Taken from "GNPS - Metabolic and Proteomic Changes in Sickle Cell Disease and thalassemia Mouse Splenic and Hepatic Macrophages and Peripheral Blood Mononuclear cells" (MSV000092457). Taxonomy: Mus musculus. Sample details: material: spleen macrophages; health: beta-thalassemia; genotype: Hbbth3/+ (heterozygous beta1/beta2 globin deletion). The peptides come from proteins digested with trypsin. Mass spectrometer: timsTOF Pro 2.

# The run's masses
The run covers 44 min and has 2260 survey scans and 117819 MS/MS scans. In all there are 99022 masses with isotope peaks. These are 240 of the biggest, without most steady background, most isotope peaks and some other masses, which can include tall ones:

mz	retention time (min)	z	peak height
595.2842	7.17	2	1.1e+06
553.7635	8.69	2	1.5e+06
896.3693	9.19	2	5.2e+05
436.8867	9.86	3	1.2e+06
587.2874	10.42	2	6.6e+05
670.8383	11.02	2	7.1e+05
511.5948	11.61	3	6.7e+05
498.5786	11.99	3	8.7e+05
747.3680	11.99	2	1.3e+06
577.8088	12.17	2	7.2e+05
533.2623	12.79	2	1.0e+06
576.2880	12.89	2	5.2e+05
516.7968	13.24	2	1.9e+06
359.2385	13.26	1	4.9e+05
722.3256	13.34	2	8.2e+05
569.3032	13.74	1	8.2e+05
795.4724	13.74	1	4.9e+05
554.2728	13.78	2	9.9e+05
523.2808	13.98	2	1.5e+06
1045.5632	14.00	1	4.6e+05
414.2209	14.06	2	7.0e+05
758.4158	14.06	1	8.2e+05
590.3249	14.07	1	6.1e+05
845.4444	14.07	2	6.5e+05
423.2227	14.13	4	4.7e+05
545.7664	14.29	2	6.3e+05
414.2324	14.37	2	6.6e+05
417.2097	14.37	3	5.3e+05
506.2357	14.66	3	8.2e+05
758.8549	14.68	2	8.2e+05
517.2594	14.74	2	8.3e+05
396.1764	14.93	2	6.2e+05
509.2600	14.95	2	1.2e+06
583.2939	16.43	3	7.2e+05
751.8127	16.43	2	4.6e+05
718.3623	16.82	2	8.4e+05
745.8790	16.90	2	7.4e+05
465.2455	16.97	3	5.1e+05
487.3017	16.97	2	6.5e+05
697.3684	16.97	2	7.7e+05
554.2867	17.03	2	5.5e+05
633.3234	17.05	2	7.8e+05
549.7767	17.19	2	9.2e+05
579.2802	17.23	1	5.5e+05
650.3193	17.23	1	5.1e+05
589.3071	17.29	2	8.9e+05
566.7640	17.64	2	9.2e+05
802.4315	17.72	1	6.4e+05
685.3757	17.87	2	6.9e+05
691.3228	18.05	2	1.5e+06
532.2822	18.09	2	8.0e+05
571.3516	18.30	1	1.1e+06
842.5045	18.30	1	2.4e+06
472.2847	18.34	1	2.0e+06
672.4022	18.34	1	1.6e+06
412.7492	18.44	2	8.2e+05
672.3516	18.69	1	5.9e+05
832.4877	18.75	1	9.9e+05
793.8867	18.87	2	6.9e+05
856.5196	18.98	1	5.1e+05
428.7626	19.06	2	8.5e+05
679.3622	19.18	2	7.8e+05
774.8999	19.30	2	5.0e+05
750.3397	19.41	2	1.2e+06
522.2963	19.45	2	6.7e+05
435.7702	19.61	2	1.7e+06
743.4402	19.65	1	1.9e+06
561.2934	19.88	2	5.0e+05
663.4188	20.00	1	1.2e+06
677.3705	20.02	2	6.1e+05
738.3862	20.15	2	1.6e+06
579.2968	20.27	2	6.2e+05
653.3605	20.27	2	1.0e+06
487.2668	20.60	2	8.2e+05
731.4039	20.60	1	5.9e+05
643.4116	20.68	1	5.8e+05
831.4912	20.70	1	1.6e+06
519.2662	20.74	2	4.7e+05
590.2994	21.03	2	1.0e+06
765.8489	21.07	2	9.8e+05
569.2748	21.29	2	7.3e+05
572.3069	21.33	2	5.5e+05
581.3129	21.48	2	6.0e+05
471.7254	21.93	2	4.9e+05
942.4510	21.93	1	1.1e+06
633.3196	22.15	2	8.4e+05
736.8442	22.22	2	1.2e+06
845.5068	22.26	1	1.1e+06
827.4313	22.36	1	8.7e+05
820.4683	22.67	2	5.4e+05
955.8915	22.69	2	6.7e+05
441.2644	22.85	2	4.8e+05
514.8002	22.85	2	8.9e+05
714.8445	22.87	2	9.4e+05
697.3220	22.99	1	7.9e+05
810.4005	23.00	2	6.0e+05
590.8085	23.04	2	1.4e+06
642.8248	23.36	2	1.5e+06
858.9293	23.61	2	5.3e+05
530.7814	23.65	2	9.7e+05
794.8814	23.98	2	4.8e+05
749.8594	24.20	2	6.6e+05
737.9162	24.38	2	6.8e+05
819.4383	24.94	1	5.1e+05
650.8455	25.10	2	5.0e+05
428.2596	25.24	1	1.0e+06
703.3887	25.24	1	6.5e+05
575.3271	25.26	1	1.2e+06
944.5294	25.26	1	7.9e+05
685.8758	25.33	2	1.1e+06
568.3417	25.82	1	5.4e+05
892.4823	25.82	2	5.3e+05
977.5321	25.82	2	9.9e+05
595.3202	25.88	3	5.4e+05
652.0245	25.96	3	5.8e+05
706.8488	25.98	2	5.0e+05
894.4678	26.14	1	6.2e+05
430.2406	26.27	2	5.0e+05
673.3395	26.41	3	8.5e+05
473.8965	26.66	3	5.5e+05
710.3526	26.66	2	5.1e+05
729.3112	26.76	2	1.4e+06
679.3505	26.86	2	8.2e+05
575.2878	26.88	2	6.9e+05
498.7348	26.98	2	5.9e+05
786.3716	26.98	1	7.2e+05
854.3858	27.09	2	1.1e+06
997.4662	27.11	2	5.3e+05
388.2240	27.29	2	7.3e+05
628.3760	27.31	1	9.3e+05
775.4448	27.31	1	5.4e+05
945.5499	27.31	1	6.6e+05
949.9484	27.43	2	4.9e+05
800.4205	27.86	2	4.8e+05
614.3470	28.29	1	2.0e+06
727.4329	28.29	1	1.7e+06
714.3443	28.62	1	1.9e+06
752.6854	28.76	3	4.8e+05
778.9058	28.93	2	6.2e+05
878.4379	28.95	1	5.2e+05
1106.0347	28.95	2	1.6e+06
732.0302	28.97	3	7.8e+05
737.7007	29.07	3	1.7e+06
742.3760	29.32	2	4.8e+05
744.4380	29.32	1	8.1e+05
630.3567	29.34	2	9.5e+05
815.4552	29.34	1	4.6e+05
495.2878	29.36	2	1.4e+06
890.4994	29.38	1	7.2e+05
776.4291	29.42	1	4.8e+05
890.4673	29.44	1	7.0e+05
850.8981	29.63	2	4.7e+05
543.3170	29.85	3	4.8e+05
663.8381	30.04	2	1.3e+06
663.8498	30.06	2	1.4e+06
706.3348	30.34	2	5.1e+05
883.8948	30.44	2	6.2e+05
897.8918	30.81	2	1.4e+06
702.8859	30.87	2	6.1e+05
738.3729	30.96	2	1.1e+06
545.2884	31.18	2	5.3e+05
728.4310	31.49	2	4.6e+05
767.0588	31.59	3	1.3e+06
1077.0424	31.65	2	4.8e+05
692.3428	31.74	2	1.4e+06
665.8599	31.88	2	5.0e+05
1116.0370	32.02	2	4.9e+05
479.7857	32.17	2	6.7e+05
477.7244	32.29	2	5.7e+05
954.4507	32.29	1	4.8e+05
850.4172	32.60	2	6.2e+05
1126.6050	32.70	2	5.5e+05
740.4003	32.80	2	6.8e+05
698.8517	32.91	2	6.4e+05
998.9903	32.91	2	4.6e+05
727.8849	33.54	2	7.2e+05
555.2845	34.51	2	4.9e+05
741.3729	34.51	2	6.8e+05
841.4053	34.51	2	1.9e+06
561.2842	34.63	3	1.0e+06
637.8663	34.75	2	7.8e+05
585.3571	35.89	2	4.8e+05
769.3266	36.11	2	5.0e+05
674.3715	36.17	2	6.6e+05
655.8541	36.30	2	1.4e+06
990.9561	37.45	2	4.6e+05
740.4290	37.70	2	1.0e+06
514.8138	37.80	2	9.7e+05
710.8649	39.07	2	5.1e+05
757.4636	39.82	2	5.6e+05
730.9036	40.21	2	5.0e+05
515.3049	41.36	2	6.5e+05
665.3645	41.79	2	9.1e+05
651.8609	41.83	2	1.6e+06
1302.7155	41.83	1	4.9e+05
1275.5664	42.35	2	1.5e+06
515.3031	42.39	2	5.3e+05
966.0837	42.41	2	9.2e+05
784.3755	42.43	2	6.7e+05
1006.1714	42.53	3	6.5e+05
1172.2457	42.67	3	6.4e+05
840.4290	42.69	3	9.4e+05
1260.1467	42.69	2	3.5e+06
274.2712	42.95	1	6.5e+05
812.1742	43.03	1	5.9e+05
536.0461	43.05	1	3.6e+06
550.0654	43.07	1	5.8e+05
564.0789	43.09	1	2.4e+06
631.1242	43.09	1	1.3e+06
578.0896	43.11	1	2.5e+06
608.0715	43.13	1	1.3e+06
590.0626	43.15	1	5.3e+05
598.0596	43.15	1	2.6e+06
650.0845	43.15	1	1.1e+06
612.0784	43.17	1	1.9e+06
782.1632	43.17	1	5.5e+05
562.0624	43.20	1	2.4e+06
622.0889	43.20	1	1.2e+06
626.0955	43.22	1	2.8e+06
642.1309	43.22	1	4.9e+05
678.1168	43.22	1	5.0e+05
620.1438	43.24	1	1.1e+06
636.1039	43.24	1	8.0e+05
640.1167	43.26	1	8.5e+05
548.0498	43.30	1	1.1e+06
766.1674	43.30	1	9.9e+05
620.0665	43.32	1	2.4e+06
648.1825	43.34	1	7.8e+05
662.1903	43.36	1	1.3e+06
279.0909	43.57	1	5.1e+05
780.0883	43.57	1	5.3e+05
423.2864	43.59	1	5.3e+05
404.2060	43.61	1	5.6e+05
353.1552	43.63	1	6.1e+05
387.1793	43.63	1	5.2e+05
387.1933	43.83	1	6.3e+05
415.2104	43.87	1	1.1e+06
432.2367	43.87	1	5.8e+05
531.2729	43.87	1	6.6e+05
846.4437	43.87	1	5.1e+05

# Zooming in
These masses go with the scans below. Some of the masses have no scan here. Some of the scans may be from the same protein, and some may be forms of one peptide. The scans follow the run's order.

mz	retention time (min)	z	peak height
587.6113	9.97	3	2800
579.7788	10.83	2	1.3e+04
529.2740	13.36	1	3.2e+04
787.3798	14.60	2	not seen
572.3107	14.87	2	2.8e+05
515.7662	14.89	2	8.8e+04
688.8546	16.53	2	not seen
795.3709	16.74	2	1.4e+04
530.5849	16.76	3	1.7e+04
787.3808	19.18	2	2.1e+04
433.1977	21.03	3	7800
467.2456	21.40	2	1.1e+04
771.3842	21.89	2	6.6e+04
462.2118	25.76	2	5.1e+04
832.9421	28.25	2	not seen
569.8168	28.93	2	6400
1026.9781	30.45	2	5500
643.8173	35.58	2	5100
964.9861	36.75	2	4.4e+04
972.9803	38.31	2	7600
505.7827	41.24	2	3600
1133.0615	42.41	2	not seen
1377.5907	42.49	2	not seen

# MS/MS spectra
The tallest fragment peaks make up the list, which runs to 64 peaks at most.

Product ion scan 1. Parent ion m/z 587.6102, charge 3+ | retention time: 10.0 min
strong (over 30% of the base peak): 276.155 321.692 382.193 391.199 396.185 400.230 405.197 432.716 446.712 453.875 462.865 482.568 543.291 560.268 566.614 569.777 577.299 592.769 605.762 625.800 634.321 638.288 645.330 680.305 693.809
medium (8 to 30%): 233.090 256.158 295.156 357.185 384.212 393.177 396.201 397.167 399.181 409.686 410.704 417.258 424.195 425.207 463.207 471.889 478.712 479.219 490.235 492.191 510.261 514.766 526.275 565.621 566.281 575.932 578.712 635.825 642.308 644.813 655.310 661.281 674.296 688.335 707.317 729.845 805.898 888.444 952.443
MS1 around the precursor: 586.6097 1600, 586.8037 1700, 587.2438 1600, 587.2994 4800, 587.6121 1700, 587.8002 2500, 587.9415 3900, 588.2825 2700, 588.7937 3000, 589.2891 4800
Top hit: RKEEEHM(+15.99)IDW(+15.99)VEK [90%]
Protein: ATP synthase peripheral stalk subunit b, mitochondrial (Atp5pb, Q9CQQ7)
Peak annotations: b9++ at 592.77, y4-NH3 at 560.27, b6++ at 405.20, precursor-CH4SO+++ 13C at 566.61, y2 at 276.16, b10++ at 693.81, b4 at 543.29, y4 at 577.30, y7-CH4SO at 888.44, precursor-CH4SO+++ at 566.28, y7 at 952.44, y10++ at 674.30, b7++ at 478.71, b5-NH3 at 655.31

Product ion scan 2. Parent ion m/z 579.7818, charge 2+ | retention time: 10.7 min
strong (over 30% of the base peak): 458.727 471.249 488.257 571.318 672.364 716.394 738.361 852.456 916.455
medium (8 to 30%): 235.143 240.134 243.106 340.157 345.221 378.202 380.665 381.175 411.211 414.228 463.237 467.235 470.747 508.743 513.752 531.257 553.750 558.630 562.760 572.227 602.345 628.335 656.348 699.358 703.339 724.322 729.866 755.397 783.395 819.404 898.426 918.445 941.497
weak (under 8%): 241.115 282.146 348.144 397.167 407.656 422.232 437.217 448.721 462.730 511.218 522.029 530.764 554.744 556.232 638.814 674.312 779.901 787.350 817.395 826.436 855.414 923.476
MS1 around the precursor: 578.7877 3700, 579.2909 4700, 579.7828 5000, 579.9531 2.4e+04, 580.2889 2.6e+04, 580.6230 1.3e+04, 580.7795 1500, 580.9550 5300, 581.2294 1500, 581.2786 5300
Top hit: NQPM(+15.99)TPEAVR [99%]
Protein: Peroxisomal multifunctional enzyme type 2 (Hsd17b4, P51660)
Peak annotations: y8 at 916.46, y8-CH4SO at 852.46, y5 at 571.32, y8++ at 458.73, y6 at 672.36, b3 at 340.16, y3 at 345.22, y7-CH4SO at 755.40, y7 at 819.40, y8-H2O at 898.43, y9-H2O++ at 513.75, b2 at 243.11

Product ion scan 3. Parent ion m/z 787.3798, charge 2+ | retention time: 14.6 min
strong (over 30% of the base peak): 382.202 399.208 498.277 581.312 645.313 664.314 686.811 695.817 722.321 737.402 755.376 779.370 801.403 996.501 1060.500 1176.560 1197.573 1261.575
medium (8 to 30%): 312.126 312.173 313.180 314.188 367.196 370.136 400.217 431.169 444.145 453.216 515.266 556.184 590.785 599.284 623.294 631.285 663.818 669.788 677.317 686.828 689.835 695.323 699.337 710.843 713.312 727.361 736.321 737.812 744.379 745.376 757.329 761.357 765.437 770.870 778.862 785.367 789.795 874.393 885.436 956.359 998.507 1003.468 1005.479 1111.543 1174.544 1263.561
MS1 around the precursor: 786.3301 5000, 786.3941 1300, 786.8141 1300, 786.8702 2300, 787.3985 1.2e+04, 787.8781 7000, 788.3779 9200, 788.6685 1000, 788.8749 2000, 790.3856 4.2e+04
Top hit: LAQSNGW(+15.99)GVM(+15.99)VSHR [90%]
Protein: Alpha-enolase (Eno1, P17182) (or a close relative)
Peak annotations: y7 at 801.40, y3 at 399.21, y11 at 1261.58, y4 at 498.28, y5 at 645.31, precursor-CH4SO++ at 755.38, y9 at 1060.50, y5-CH4SO at 581.31, y9-CH4SO at 996.50, y7-CH4SO at 737.40, b4-H2O at 382.20, y11-CH4SO at 1197.57, y12-NH3++ at 686.81, y13-NH3++ at 722.32, y2 at 312.17, b4 at 400.22, y10 at 1174.54, y11++ at 631.29, y6-NH3 at 727.36, y12++ at 695.32, y8 at 1003.47, precursor-NH3++ at 778.86, y6 at 744.38, int(NGW(+15.99)G) at 431.17, b11-CH4SO at 1111.54

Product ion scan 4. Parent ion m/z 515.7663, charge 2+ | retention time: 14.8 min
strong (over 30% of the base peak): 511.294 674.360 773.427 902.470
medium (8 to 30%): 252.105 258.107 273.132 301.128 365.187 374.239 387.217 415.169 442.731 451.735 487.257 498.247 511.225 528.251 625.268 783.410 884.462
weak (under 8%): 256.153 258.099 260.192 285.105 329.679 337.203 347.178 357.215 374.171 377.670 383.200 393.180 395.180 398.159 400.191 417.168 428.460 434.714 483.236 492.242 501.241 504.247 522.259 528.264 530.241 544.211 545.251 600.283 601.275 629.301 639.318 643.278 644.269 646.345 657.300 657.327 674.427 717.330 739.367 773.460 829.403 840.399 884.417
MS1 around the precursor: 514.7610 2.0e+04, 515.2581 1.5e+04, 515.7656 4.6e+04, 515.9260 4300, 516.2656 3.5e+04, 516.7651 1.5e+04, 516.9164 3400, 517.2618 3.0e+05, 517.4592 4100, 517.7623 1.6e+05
Top hit: GAEVYHNLK [99%]
Protein: Alpha-enolase (Eno1, P17182)
Peak annotations: y5 at 674.36, y6 at 773.43, y4 at 511.29, y7 at 902.47, int(YHN) at 415.17, y3 at 374.24, y7++ at 451.74, y7-H2O++ at 442.73, y6++ at 387.22, int(YHNL) at 528.25, int(YH-CO) at 273.13, int(YH) at 301.13, y7-H2O at 884.46, b3 at 258.11, y8++ at 487.26, a6 at 629.30, y3-NH3 at 357.22, b8 at 884.42, y5-NH3 at 657.33, y4++ at 256.15, b6 at 657.30, y2 at 260.19

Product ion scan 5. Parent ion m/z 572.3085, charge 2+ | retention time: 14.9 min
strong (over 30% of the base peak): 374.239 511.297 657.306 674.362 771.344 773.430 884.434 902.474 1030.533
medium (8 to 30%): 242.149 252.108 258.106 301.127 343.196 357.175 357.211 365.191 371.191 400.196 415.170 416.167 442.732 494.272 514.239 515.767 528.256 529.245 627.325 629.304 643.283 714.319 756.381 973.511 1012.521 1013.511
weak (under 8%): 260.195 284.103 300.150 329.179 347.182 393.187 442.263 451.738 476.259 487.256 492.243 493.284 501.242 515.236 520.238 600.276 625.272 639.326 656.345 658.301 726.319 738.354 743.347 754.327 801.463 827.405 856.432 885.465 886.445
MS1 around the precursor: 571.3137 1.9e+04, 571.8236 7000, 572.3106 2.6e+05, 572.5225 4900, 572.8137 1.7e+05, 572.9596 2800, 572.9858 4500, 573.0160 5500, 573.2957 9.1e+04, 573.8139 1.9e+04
Compared with scan 4, this peptide measures about 113.08 Da heavier. The two peak together, so the shorter may have broken off the longer in the ion source. Recurring here: that scan's y2, y3, y4, y5, y6, y7, y7++ and y8++. Shifted by that mass: scan 4's b3 to 371.19 (b4 here).
Top hit: IGAEVYHNLK [99%]
Protein: Alpha-enolase (Eno1, P17182)
Peak annotations: y9 at 1030.53, y5 at 674.36, y4 at 511.30, y6 at 773.43, y3 at 374.24, y7 at 902.47, b8 at 884.43, int(YHN) at 415.17, y8 at 973.51, int(YH) at 301.13, int(GAE) at 258.11, y9-NH3 at 1013.51, b4 at 371.19, y9++ at 515.77, int(VYH) at 400.20, int(YHNL) at 528.26, y4-NH3 at 494.27, int(HN) at 252.11, int(HNL) at 365.19, int(VYHN) at 514.24, int(GAEV) at 357.18, y7-H2O++ at 442.73, y9-H2O at 1012.52, b3 at 242.15, y3-NH3 at 357.21, a4 at 343.20, y7++ at 451.74, a8 at 856.43, y8++ at 487.26, y2 at 260.20, y4-H2O at 493.28

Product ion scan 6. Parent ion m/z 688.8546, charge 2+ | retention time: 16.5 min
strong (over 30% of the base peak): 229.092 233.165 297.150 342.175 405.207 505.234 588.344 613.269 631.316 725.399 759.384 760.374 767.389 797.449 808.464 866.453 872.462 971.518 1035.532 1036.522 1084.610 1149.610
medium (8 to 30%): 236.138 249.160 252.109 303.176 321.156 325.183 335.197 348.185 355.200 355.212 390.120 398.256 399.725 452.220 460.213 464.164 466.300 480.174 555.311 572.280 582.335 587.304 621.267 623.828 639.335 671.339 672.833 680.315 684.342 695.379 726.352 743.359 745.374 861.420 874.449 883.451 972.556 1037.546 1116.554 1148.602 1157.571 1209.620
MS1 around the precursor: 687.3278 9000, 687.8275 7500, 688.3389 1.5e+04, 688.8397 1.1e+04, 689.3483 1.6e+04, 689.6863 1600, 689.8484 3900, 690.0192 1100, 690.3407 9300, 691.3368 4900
Top hit: NNLYLQM(+15.99)SHLK [98%]
Protein: Igh protein (Igh-VJ558, Q99KA4)
Peak annotations: y8 at 1035.53, y7-CH4SO at 808.46, y8-CH4SO at 971.52, y7 at 872.46, b3 at 342.18, y6 at 759.38, y9-CH4SO at 1084.61, b4 at 505.23, int(YLQ) at 405.21, y5 at 631.32, b2 at 229.09, y9 13C at 1149.61, y6-CH4SO at 695.38, y9 at 1148.60

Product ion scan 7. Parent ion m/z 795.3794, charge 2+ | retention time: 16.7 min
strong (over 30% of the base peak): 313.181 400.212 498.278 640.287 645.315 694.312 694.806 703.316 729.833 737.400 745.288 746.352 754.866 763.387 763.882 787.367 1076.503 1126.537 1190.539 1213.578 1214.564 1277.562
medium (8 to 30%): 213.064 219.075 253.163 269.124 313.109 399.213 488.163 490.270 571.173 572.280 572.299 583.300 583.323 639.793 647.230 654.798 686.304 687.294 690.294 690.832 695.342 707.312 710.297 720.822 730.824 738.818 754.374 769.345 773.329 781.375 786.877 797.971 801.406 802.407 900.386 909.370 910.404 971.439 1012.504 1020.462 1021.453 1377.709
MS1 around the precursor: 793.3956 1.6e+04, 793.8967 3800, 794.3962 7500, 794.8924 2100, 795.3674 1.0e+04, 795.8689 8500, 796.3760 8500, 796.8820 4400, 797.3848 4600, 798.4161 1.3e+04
Against scan 3, this peptide measures about 16.00 Da heavier. Shared peaks include scan 3's b4, y3, y4, y5 and y7. Moved by the same mass, divided by the ion's charge: that scan's y9 to 1076.50, y10 to 1190.54, y11 to 1277.56, y12++ to 703.32.
Top hit: LAQSNGW(+31.99)GVM(+15.99)VSHR [85%]
Protein: Alpha-enolase (Eno1, P17182) (or a close relative)
Peak annotations: b4 at 400.21, y12++ at 703.32, y10-CH4SO at 1126.54, y10 at 1190.54, y4 at 498.28, y12-NH3++ at 694.81, y11 at 1277.56, y5 at 645.32, b3 at 313.18, y9 at 1076.50, y13-H2O++ at 729.83, y11-CH4SO at 1213.58, y12-H2O++ at 694.31, y3 at 399.21, y7 at 801.41, precursor-NH3++ at 786.88

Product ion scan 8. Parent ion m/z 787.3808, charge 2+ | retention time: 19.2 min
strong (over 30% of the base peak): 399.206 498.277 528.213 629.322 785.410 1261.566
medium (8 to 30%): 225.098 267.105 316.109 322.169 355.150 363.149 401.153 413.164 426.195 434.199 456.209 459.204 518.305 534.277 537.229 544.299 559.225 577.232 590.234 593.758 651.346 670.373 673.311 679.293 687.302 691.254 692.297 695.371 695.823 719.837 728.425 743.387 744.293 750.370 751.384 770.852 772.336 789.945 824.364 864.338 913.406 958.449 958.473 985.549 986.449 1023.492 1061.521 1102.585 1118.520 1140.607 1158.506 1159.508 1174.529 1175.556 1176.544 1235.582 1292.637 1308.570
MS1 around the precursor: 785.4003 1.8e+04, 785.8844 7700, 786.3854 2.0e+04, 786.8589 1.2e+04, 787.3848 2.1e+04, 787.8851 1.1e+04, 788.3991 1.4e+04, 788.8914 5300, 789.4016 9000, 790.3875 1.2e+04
Top hit: LAQSNGW(+31.99)GVMVSHR [40%]
Protein: Alpha-enolase (Eno1, P17182) (or a close relative), if the peptide is right
Peak annotations: y3 at 399.21, y7 at 785.41, y5 at 629.32, y4 at 498.28, y11 at 1261.57, b11-NH3 13C at 1159.51, y10 at 1174.53, b7-NH3 at 772.34, y8-NH3 at 986.45, b11-NH3 at 1158.51, b11 at 1175.56

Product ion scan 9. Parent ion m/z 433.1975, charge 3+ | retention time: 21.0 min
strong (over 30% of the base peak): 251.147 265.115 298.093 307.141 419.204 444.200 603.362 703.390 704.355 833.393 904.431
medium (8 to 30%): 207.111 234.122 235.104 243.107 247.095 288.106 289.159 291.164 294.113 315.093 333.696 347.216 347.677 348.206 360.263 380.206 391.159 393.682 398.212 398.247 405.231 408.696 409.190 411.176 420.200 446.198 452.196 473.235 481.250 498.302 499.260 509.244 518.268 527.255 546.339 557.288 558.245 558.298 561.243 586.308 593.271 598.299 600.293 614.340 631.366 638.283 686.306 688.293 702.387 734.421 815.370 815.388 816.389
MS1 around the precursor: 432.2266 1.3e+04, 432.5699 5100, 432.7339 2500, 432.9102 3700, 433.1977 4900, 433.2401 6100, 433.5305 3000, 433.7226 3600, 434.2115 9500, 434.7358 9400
Top hit: TEYAEFLHC(+57.02)K [99%]
Protein: Dynamin-2 (Dnm2, P39054) (or a close relative)
Peak annotations: y2 at 307.14, y3 at 444.20, y5 at 704.36, y6 at 833.39, y7 at 904.43, int(FLHC(+57.02)) at 558.25, int(EFLH) at 527.26, y4 at 557.29, int(LHC(+57.02)) at 411.18, y6-H2O at 815.39
Looks chimeric with: RFDVLAPHLTK, charge 3, m/z 432.92; its peaks: b3 at 419.20, y4 at 498.30, b4 at 518.27, b6 at 702.39

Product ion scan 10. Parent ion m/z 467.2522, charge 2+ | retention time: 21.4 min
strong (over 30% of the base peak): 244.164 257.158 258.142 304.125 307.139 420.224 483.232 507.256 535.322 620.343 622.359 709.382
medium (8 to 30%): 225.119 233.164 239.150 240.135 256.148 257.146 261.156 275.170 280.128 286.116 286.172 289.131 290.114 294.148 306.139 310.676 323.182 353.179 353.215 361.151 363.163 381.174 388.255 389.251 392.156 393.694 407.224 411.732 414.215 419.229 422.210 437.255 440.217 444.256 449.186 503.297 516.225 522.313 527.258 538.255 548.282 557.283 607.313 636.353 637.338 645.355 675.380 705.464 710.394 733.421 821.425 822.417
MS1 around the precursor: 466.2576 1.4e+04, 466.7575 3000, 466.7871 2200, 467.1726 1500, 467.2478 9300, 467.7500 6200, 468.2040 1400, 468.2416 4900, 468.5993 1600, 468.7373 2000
Top hit: (-18.01)-ELSSFIQK [85%]
Protein: Vitamin D-binding protein (GC, Q3MHN5, Bos taurus), a common contaminant
Peak annotations: y2-NH3 at 258.14, y2-H2O at 257.16, y4 at 535.32, y6 at 709.38, y5 at 622.36, y2 at 275.17, b4-H2O at 381.17, y3 at 388.26, b2 at 225.12, b3-H2O at 294.15, y7++ at 411.73

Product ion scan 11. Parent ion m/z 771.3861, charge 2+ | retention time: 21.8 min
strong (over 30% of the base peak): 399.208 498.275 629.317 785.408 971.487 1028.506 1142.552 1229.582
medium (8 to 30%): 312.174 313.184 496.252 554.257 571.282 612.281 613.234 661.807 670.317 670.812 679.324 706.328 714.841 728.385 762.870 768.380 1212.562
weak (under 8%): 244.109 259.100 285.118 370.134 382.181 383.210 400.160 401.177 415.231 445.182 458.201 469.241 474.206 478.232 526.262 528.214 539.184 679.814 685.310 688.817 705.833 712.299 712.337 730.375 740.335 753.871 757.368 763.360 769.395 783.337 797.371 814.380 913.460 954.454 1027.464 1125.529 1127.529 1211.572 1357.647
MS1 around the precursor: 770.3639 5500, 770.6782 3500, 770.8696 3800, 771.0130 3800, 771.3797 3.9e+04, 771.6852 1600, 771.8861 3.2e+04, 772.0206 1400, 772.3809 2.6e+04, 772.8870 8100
Compared with scan 3, the neutral mass is about 31.99 Da lighter. Shared peaks include that scan's y2, y3 and y4. Moved by the same mass, divided by the ion's charge: scan 3's y8 to 971.49, y9 to 1028.51, y10 to 1142.55, y11 to 1229.58, y12++ to 679.32.
Top hit: LAQSNGWGVMVSHR [99%]
Protein: Alpha-enolase (Eno1, P17182) (or a close relative)
Peak annotations: y7 at 785.41, y11 at 1229.58, y5 at 629.32, y9 at 1028.51, y3 at 399.21, y10 at 1142.55, y8 at 971.49, y4 at 498.28, y12-NH3++ at 670.81, y6 at 728.39, b3 at 313.18, y12++ at 679.32, y12-H2O++ at 670.32, precursor-NH3++ at 762.87, y13++ at 714.84, y13-NH3++ at 706.33, y7-NH3 at 768.38, b5-H2O at 496.25, b6-NH3 at 554.26, y2 at 312.17, b6 at 571.28, int(SNGW) at 445.18, y8-NH3 at 954.45, y3-NH3 at 382.18, y12 at 1357.65, y13-H2O++ at 705.83, b10-NH3 at 1027.46, b8 at 814.38, b7-NH3 at 740.34, b9 at 913.46, int(AQSN) at 401.18, b7 at 757.37, y11-H2O at 1211.57, int(GW) at 244.11

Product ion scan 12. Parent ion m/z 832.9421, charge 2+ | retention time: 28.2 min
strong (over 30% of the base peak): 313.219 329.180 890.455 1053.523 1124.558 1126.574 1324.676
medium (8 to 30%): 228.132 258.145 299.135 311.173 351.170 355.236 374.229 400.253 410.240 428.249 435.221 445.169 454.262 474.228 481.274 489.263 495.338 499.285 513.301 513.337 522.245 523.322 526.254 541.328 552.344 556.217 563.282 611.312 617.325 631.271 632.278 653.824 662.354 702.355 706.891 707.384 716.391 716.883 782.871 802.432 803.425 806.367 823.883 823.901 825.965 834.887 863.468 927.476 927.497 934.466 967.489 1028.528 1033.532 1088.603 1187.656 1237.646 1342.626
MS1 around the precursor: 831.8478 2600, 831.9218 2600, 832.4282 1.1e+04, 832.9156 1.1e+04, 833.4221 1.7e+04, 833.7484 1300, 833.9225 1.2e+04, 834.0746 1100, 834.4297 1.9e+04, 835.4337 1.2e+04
Top hit: VAGISLAYSSVQDVQK [99%]
Protein: ADP-ribosylhydrolase ARH3 (Adprs, Q8CG72)
Peak annotations: y9 at 1053.52, y8 at 890.46, y10 at 1124.56, y12 at 1324.68, int(AGIS) at 329.18, y5 at 617.33, y7 at 803.43, b5 at 428.25, y4 at 489.26, b6-H2O at 523.32, b5-H2O at 410.24, b3 at 228.13, y6 at 716.39, b6 at 541.33, int(SLAY) at 435.22, a6 at 513.34, y2-NH3 at 258.15, y12-H2O++ at 653.82, y11 at 1237.65, a5 at 400.25
Looks chimeric with: VSWEEVKNEMVGEK, charge 2, m/z 832.40; its peaks: y5 at 563.28, b5 at 631.27, y7 at 806.37, y8 at 934.47, y9 at 1033.53

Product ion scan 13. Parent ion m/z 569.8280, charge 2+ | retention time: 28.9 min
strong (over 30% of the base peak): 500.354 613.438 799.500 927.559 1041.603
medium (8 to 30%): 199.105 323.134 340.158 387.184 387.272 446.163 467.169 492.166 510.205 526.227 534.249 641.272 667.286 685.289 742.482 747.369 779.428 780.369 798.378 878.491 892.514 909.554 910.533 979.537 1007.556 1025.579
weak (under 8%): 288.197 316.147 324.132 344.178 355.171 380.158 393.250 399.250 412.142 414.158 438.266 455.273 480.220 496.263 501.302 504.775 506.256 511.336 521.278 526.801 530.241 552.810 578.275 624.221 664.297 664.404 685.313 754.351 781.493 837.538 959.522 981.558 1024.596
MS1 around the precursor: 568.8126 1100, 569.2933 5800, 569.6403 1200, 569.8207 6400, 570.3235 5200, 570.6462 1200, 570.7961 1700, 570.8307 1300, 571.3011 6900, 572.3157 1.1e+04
Top hit: PNQGEILVIR [99%]
Protein: Dynamin-2 (Dnm2, P39054)
Peak annotations: y7 at 799.50, y8 at 927.56, y9 at 1041.60, y4 at 500.35, y5 at 613.44, y3 at 387.27, y6 at 742.48, b3-NH3 at 323.13, b5 at 526.23, y8-H2O at 909.55, b3 at 340.16, y8-NH3 at 910.53, b4-NH3 at 380.16, y7-H2O at 781.49, y8-H2O++ at 455.27, y2 at 288.20

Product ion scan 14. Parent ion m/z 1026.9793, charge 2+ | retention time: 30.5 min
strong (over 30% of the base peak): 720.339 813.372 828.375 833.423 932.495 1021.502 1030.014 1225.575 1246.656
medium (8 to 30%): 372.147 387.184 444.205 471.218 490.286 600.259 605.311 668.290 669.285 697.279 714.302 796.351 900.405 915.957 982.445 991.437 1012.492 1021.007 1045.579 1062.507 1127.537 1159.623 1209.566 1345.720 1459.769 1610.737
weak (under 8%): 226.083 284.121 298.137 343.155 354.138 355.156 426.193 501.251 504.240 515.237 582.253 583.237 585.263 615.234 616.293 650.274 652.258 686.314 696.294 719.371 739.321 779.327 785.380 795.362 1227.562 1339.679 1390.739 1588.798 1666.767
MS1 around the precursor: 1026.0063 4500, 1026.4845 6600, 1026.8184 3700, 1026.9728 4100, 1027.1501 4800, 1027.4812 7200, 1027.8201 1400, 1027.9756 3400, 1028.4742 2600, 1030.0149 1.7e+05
Top hit: KSDLFQDDLYPDTAGPEAA [90%]
Protein: Coronin-1C (Coro1c, Q9WUM4) (or a close relative)
Peak annotations: y9 at 828.38, b10 at 1225.58, y5 at 444.21, y4 at 387.18, b9 at 1062.51, b18++ at 982.45, y10 at 991.44, b6 at 719.37, b15 at 1666.77, y5-H2O at 426.19, y6 at 515.24, y7 at 616.29

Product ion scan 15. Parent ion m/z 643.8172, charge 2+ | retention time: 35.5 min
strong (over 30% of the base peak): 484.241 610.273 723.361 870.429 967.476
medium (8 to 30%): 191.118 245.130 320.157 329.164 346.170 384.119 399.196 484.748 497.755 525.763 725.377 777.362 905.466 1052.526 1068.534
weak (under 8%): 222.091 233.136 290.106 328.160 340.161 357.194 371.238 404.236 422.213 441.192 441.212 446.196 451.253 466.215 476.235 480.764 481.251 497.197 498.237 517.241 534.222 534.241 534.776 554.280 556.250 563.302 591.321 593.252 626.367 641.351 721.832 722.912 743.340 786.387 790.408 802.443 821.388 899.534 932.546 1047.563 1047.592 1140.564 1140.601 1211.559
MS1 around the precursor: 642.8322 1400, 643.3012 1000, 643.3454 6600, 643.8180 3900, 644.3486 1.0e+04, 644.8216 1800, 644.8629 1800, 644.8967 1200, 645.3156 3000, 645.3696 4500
Top hit: FATPFLC(+57.02)QFR [99%]
Protein: Lipid droplet-associated hydrolase (Ldah, Q8BVA5)
Peak annotations: y7 at 967.48, y5 at 723.36, y6 at 870.43, y7++ at 484.24, y4 at 610.27, y8-H2O++ at 525.76, y8 at 1068.53, b3 at 320.16, int(PF) at 245.13, b4-H2O at 399.20, a2 at 191.12, y4-NH3 at 593.25, y8++ at 534.78

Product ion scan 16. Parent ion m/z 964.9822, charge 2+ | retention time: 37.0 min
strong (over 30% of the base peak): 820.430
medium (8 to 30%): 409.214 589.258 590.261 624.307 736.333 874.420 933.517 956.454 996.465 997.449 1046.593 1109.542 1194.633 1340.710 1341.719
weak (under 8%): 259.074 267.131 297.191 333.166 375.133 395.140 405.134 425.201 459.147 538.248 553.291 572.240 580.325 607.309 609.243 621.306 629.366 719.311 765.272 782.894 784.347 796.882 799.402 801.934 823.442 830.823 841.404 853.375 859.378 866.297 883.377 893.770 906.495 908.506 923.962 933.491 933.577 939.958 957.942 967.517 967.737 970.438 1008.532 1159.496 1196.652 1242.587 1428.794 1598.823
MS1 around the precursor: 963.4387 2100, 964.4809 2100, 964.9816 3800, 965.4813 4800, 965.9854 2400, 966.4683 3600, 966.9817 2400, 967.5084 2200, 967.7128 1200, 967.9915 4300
Top hit: LAM(+15.99)QEFM(+15.99)ILPVGASSFR [99%]
Protein: Alpha-enolase (Eno1, P17182)
Peak annotations: y8 at 820.43, b9 at 1109.54, y9 at 933.52, y6 at 624.31, b8 at 996.47, y10 at 1046.59, b5 at 589.26, b6 at 736.33, y12 at 1340.71, y3 at 409.21, precursor-NH3++ at 956.45, b5-NH3 at 572.24, b7 at 883.38, b6-NH3 at 719.31, y14++ at 799.40

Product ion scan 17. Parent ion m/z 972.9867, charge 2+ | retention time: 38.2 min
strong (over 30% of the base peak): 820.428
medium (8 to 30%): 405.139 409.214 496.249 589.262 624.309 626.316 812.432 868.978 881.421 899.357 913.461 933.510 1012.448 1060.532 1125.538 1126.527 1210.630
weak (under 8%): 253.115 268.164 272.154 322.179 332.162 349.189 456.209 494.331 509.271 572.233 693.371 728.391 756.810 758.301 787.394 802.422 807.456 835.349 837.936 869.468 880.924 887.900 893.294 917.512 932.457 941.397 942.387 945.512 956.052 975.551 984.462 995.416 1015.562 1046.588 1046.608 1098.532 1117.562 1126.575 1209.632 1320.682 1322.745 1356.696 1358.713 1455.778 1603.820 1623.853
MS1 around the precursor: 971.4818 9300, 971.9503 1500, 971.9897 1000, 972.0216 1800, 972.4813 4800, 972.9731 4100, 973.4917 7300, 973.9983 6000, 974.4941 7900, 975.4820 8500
Compared with scan 16, the neutral mass is about 16.01 Da heavier. Recurring here: that scan's b5, y3, y6, y8, y9 and y10. Moved by the same mass: that scan's b9 to 1125.54, y12 to 1356.70.
Top hit: LAM(+15.99)QEFM(+31.99)ILPVGASSFR [90%]
Protein: Alpha-enolase (Eno1, P17182)
Peak annotations: y8 at 820.43, y9 at 933.51, y6 at 624.31, b8 at 1012.45, b9 at 1125.54, b5 at 589.26, b7 at 899.36, y3 at 409.21, y4 at 496.25, y11 13C at 1210.63, y11 at 1209.63, y12 at 1356.70, y15++ at 880.92, y10 at 1046.61, b8-NH3 at 995.42, b5-NH3 at 572.23, b3-CH4SO at 268.16, y8-H2O at 802.42, b3 at 332.16

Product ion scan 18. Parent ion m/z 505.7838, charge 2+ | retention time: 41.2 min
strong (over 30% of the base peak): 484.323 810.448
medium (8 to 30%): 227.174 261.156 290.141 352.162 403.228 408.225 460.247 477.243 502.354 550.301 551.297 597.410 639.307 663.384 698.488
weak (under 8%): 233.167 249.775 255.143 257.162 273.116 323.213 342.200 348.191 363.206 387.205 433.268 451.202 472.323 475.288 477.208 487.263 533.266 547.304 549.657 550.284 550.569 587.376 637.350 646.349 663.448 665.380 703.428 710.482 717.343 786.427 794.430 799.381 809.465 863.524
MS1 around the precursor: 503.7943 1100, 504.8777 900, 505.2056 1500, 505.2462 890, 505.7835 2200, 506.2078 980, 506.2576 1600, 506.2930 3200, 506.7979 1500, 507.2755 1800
Top hit: SIFLFLDR [99%]
Protein: Cullin-4B (Cul4b, A2A432) (or a close relative)
Peak annotations: y6 at 810.45, y3 at 403.23, y4 at 550.30, y5 at 663.38, int(FLF) at 408.23, y2 at 290.14, y2-NH3 at 273.12, b6-H2O at 703.43, b3 at 348.19, y5-NH3 at 646.35, y4-NH3 at 533.27

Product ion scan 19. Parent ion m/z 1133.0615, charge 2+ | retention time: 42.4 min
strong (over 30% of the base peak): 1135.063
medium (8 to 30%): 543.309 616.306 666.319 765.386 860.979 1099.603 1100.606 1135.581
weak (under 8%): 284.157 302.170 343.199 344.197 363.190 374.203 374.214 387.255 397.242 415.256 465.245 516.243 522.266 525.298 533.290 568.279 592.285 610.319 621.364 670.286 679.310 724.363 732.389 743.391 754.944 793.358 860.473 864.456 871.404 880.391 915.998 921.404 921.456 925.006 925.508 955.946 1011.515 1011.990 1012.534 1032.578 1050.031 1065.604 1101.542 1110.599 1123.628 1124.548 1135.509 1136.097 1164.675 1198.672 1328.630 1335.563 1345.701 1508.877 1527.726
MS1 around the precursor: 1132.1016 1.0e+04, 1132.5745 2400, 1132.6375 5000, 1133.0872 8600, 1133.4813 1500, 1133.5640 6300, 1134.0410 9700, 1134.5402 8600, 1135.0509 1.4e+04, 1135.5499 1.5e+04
Top hit: ELIC(+57.02)YNQFSVFVVGSGGFGGK [99%]
Protein: Peroxisomal multifunctional enzyme type 2 (Hsd17b4, P51660)
Peak annotations: y8 at 666.32, y9 at 765.39, y10 at 864.46, y6 at 522.27, b7 at 921.40, y11 at 1011.52, b4 at 516.24, b6 at 793.36, precursor-NH3++ at 1124.55, y12 at 1110.60, y5 at 465.25, b5 at 679.31, y19++ at 1011.99
Looks chimeric with: SLTIQPDPIVVPGDVVVSLEGK, charge 2, m/z 1131.63; its peaks: b3 at 302.17, b4 at 415.26, y5 at 533.29, b5 at 543.31, y11 at 1099.60, y12 at 1198.67

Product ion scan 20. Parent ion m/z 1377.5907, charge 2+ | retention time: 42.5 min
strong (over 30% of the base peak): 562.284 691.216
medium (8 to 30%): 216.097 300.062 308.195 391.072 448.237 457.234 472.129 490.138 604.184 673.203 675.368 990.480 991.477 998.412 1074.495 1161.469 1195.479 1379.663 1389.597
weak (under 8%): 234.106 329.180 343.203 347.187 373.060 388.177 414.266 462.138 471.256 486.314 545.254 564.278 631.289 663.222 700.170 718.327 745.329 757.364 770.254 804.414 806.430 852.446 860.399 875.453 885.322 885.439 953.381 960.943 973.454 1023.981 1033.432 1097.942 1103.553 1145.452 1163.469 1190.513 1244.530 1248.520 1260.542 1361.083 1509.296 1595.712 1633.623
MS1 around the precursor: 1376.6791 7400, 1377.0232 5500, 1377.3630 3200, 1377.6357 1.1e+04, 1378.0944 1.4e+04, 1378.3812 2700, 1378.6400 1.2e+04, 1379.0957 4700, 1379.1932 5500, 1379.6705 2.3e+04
Top hit: C(+39.99)C(+57.02)SVNSPPLYC(+57.02)NSEIDAEINTLQS [75%]
Protein: Vitamin D-binding protein (GC, Q3MHN5, Bos taurus), a common contaminant, if the peptide is right
Peak annotations: b6 at 691.22, y5 at 562.28, y6 at 675.37, b4-H2O at 472.13, b6-H2O at 673.20, b10 at 1161.47, b4 at 490.14, b5 at 604.18, y4 at 448.24, b9 at 998.41, y2-H2O at 216.10, int(PPL) at 308.20, y9 at 990.48, b3 at 391.07, y3-H2O at 329.18, y10 at 1103.55, y2 at 234.11, b3-H2O at 373.06, int(PPLYC(+57.02)N) at 745.33, y7 at 804.41, y8 at 875.45, b7-H2O at 770.25, y9-NH3 at 973.45, y5-NH3 at 545.25, b14-H2O at 1633.62, y3 at 347.19, int(PPLYC(+57.02)) at 631.29, b8 at 885.32, int(PPLY) at 471.26, a6 at 663.22

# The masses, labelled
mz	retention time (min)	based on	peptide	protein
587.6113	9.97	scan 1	RKEEEHM(+15.99)IDW(+15.99)VEK	Atp5pb
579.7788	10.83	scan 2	NQPM(+15.99)TPEAVR	Hsd17b4
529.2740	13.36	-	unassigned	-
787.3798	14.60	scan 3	LAQSNGW(+15.99)GVM(+15.99)VSHR	Eno1 (or a close relative)
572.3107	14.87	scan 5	IGAEVYHNLK	Eno1
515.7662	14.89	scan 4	GAEVYHNLK	Eno1
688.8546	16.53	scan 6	NNLYLQM(+15.99)SHLK	Igh-VJ558
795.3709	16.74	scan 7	LAQSNGW(+31.99)GVM(+15.99)VSHR	Eno1 (or a close relative)
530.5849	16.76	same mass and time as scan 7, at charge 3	LAQSNGW(+31.99)GVM(+15.99)VSHR	Eno1 (or a close relative)
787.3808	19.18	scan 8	LAQSNGW(+31.99)GVMVSHR (only a guess)	Eno1 (or a close relative), if the peptide is right
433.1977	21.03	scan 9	TEYAEFLHC(+57.02)K	Dnm2 (or a close relative)
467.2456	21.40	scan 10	(-18.01)-ELSSFIQK	GC of Bos taurus, a contaminant
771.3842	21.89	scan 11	LAQSNGWGVMVSHR	Eno1 (or a close relative)
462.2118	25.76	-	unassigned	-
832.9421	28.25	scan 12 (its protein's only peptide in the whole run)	VAGISLAYSSVQDVQK	Adprs (rests on one peptide)
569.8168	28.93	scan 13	PNQGEILVIR	Dnm2
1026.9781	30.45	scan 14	KSDLFQDDLYPDTAGPEAA	Coro1c (or a close relative)
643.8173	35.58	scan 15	FATPFLC(+57.02)QFR	Ldah
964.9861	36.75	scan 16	LAM(+15.99)QEFM(+15.99)ILPVGASSFR	Eno1
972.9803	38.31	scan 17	LAM(+15.99)QEFM(+31.99)ILPVGASSFR	Eno1
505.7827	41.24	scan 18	SIFLFLDR	Cul4b (or a close relative)
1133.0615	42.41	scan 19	ELIC(+57.02)YNQFSVFVVGSGGFGGK	Hsd17b4
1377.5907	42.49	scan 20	C(+39.99)C(+57.02)SVNSPPLYC(+57.02)NSEIDAEINTLQS (uncertain)	GC of Bos taurus, a contaminant, if the peptide is right

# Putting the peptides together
- Scans 2 and 19: 2 peptides of Peroxisomal multifunctional enzyme type 2 (Hsd17b4, P51660). These scans cover residues 261-270 and 451-471 of its 735 residues.
- Scans 3, 4, 5, 7, 11, 16 and 17: 4 peptides of Alpha-enolase (Eno1, P17182). These scans cover residues 163-179, 184-193 and 359-372 of its 434 residues. 1 of the peptides could also come from a close relative. Scan 8 may belong here too.
- Scans 9 and 13: 2 peptides of Dynamin-2 (Dnm2, P39054). These scans cover residues 78-87 and 513-522 of its 870 residues. 1 of the peptides could also come from a close relative.